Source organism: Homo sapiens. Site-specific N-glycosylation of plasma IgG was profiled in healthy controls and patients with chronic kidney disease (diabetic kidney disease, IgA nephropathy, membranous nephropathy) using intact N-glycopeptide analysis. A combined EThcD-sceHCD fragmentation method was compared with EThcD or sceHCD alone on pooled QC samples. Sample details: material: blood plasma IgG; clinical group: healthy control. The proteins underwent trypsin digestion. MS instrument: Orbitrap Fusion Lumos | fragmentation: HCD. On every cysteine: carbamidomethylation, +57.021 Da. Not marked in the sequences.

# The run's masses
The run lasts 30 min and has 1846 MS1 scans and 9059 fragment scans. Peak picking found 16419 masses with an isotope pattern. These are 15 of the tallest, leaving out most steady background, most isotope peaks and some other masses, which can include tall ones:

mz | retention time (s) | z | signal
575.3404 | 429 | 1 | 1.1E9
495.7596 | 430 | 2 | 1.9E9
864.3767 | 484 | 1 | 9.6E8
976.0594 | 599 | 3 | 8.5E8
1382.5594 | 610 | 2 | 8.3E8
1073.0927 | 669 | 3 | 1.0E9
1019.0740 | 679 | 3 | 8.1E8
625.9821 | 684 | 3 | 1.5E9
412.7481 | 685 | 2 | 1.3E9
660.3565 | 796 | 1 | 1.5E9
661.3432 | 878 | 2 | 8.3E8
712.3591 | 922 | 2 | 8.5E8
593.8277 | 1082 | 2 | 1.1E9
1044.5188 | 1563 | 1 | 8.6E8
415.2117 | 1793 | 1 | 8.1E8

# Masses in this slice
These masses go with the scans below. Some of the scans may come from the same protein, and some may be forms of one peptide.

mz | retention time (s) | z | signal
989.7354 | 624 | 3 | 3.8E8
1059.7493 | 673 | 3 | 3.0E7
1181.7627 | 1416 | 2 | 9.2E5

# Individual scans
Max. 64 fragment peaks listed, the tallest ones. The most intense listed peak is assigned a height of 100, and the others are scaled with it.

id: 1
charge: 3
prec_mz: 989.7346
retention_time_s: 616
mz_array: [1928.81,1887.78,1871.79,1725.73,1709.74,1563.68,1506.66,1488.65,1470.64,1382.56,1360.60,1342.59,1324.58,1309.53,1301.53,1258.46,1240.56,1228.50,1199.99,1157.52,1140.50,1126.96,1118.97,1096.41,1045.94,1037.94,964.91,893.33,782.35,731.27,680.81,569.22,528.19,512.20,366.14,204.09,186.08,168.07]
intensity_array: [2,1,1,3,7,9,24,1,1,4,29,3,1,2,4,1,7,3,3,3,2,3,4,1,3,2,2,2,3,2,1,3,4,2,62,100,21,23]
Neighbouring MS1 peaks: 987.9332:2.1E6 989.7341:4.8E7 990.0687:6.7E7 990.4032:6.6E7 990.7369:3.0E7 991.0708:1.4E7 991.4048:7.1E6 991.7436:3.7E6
ID: not identified

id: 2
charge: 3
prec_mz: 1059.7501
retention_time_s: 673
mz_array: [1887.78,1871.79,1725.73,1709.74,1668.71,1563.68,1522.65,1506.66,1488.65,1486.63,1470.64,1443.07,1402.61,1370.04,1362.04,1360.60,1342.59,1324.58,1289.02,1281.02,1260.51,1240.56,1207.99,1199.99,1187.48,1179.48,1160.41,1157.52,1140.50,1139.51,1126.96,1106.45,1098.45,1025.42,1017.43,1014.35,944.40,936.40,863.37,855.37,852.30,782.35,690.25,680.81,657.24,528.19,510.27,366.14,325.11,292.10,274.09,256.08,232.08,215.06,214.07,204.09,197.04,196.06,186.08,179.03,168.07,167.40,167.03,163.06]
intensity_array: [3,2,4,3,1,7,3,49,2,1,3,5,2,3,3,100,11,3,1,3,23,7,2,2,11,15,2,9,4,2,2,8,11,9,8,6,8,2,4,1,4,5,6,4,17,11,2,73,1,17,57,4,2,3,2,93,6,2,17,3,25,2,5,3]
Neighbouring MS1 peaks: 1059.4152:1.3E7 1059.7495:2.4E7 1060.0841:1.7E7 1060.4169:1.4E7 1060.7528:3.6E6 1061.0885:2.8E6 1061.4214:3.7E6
ID: unknown

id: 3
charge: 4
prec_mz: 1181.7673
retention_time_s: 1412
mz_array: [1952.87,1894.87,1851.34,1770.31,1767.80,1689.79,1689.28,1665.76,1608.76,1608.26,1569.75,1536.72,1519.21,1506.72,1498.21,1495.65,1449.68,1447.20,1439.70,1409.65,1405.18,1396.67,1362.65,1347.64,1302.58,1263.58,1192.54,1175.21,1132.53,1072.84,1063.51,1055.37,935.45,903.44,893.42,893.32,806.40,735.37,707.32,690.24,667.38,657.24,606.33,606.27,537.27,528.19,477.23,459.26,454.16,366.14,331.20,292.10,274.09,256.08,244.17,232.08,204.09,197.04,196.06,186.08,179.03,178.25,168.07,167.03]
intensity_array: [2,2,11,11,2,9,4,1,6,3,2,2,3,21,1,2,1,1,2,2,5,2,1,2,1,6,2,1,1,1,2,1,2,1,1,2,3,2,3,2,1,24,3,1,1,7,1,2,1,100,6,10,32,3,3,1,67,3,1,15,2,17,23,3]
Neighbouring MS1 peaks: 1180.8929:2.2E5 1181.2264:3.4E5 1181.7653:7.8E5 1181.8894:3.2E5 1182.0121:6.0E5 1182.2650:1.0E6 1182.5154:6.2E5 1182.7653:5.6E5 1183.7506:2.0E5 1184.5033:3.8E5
ID: LPTQN[Glycan:HexNAc4Hex5NeuAc1]ITFQTESSVAEQEAEFQSPK at M+1
How sure: 90%
Next best: n/a
Source protein: Inter-alpha-trypsin inhibitor heavy chain H4 (ITIH4, Q14624)
Marked peaks:
244.17,y2
331.20,y3
459.26,y4
606.33,y5
735.37,y6
806.40,y7
935.45,y8
1063.51,y9
1192.54,y10
1263.58,y11
1362.65,y12
1449.68,y13
1536.72,y14
1665.76,y15
1894.87,y17
667.38,b6
537.27,b5-NH3
168.07,HexNAc-2H2O
186.08,HexNAc-H2O
204.09,HexNAc
274.09,NeuAc-H2O
292.10,NeuAc
366.14,HexHexNAc
528.19,Hex2HexNAc
657.24,HexHexNAcNeuAc
1405.18,Y0++
1506.72,Y1++
1608.26,Y2++
1689.28,Y3++
1770.31,Y4++
1851.34,Y5++
1608.76,Y2++ iso1
1689.79,Y3++ iso1

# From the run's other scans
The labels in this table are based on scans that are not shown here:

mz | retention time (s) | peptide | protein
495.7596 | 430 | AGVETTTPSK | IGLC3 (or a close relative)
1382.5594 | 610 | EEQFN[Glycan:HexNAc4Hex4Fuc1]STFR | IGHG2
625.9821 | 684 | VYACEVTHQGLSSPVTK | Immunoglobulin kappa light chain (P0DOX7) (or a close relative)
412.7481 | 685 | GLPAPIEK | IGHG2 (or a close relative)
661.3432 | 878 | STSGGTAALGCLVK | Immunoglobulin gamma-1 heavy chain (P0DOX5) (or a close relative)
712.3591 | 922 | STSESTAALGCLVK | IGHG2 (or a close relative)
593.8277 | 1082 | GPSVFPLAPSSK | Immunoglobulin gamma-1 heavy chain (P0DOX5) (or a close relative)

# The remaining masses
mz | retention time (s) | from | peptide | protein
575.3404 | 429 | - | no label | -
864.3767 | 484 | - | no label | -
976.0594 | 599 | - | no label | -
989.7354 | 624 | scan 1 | no label | -
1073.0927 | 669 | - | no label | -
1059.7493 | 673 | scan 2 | no label | -
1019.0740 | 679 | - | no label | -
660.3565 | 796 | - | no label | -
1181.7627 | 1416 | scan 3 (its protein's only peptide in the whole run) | LPTQN[Glycan:HexNAc4Hex5NeuAc1]ITFQTESSVAEQEAEFQSPK at M+1 | ITIH4 (rests on one peptide)
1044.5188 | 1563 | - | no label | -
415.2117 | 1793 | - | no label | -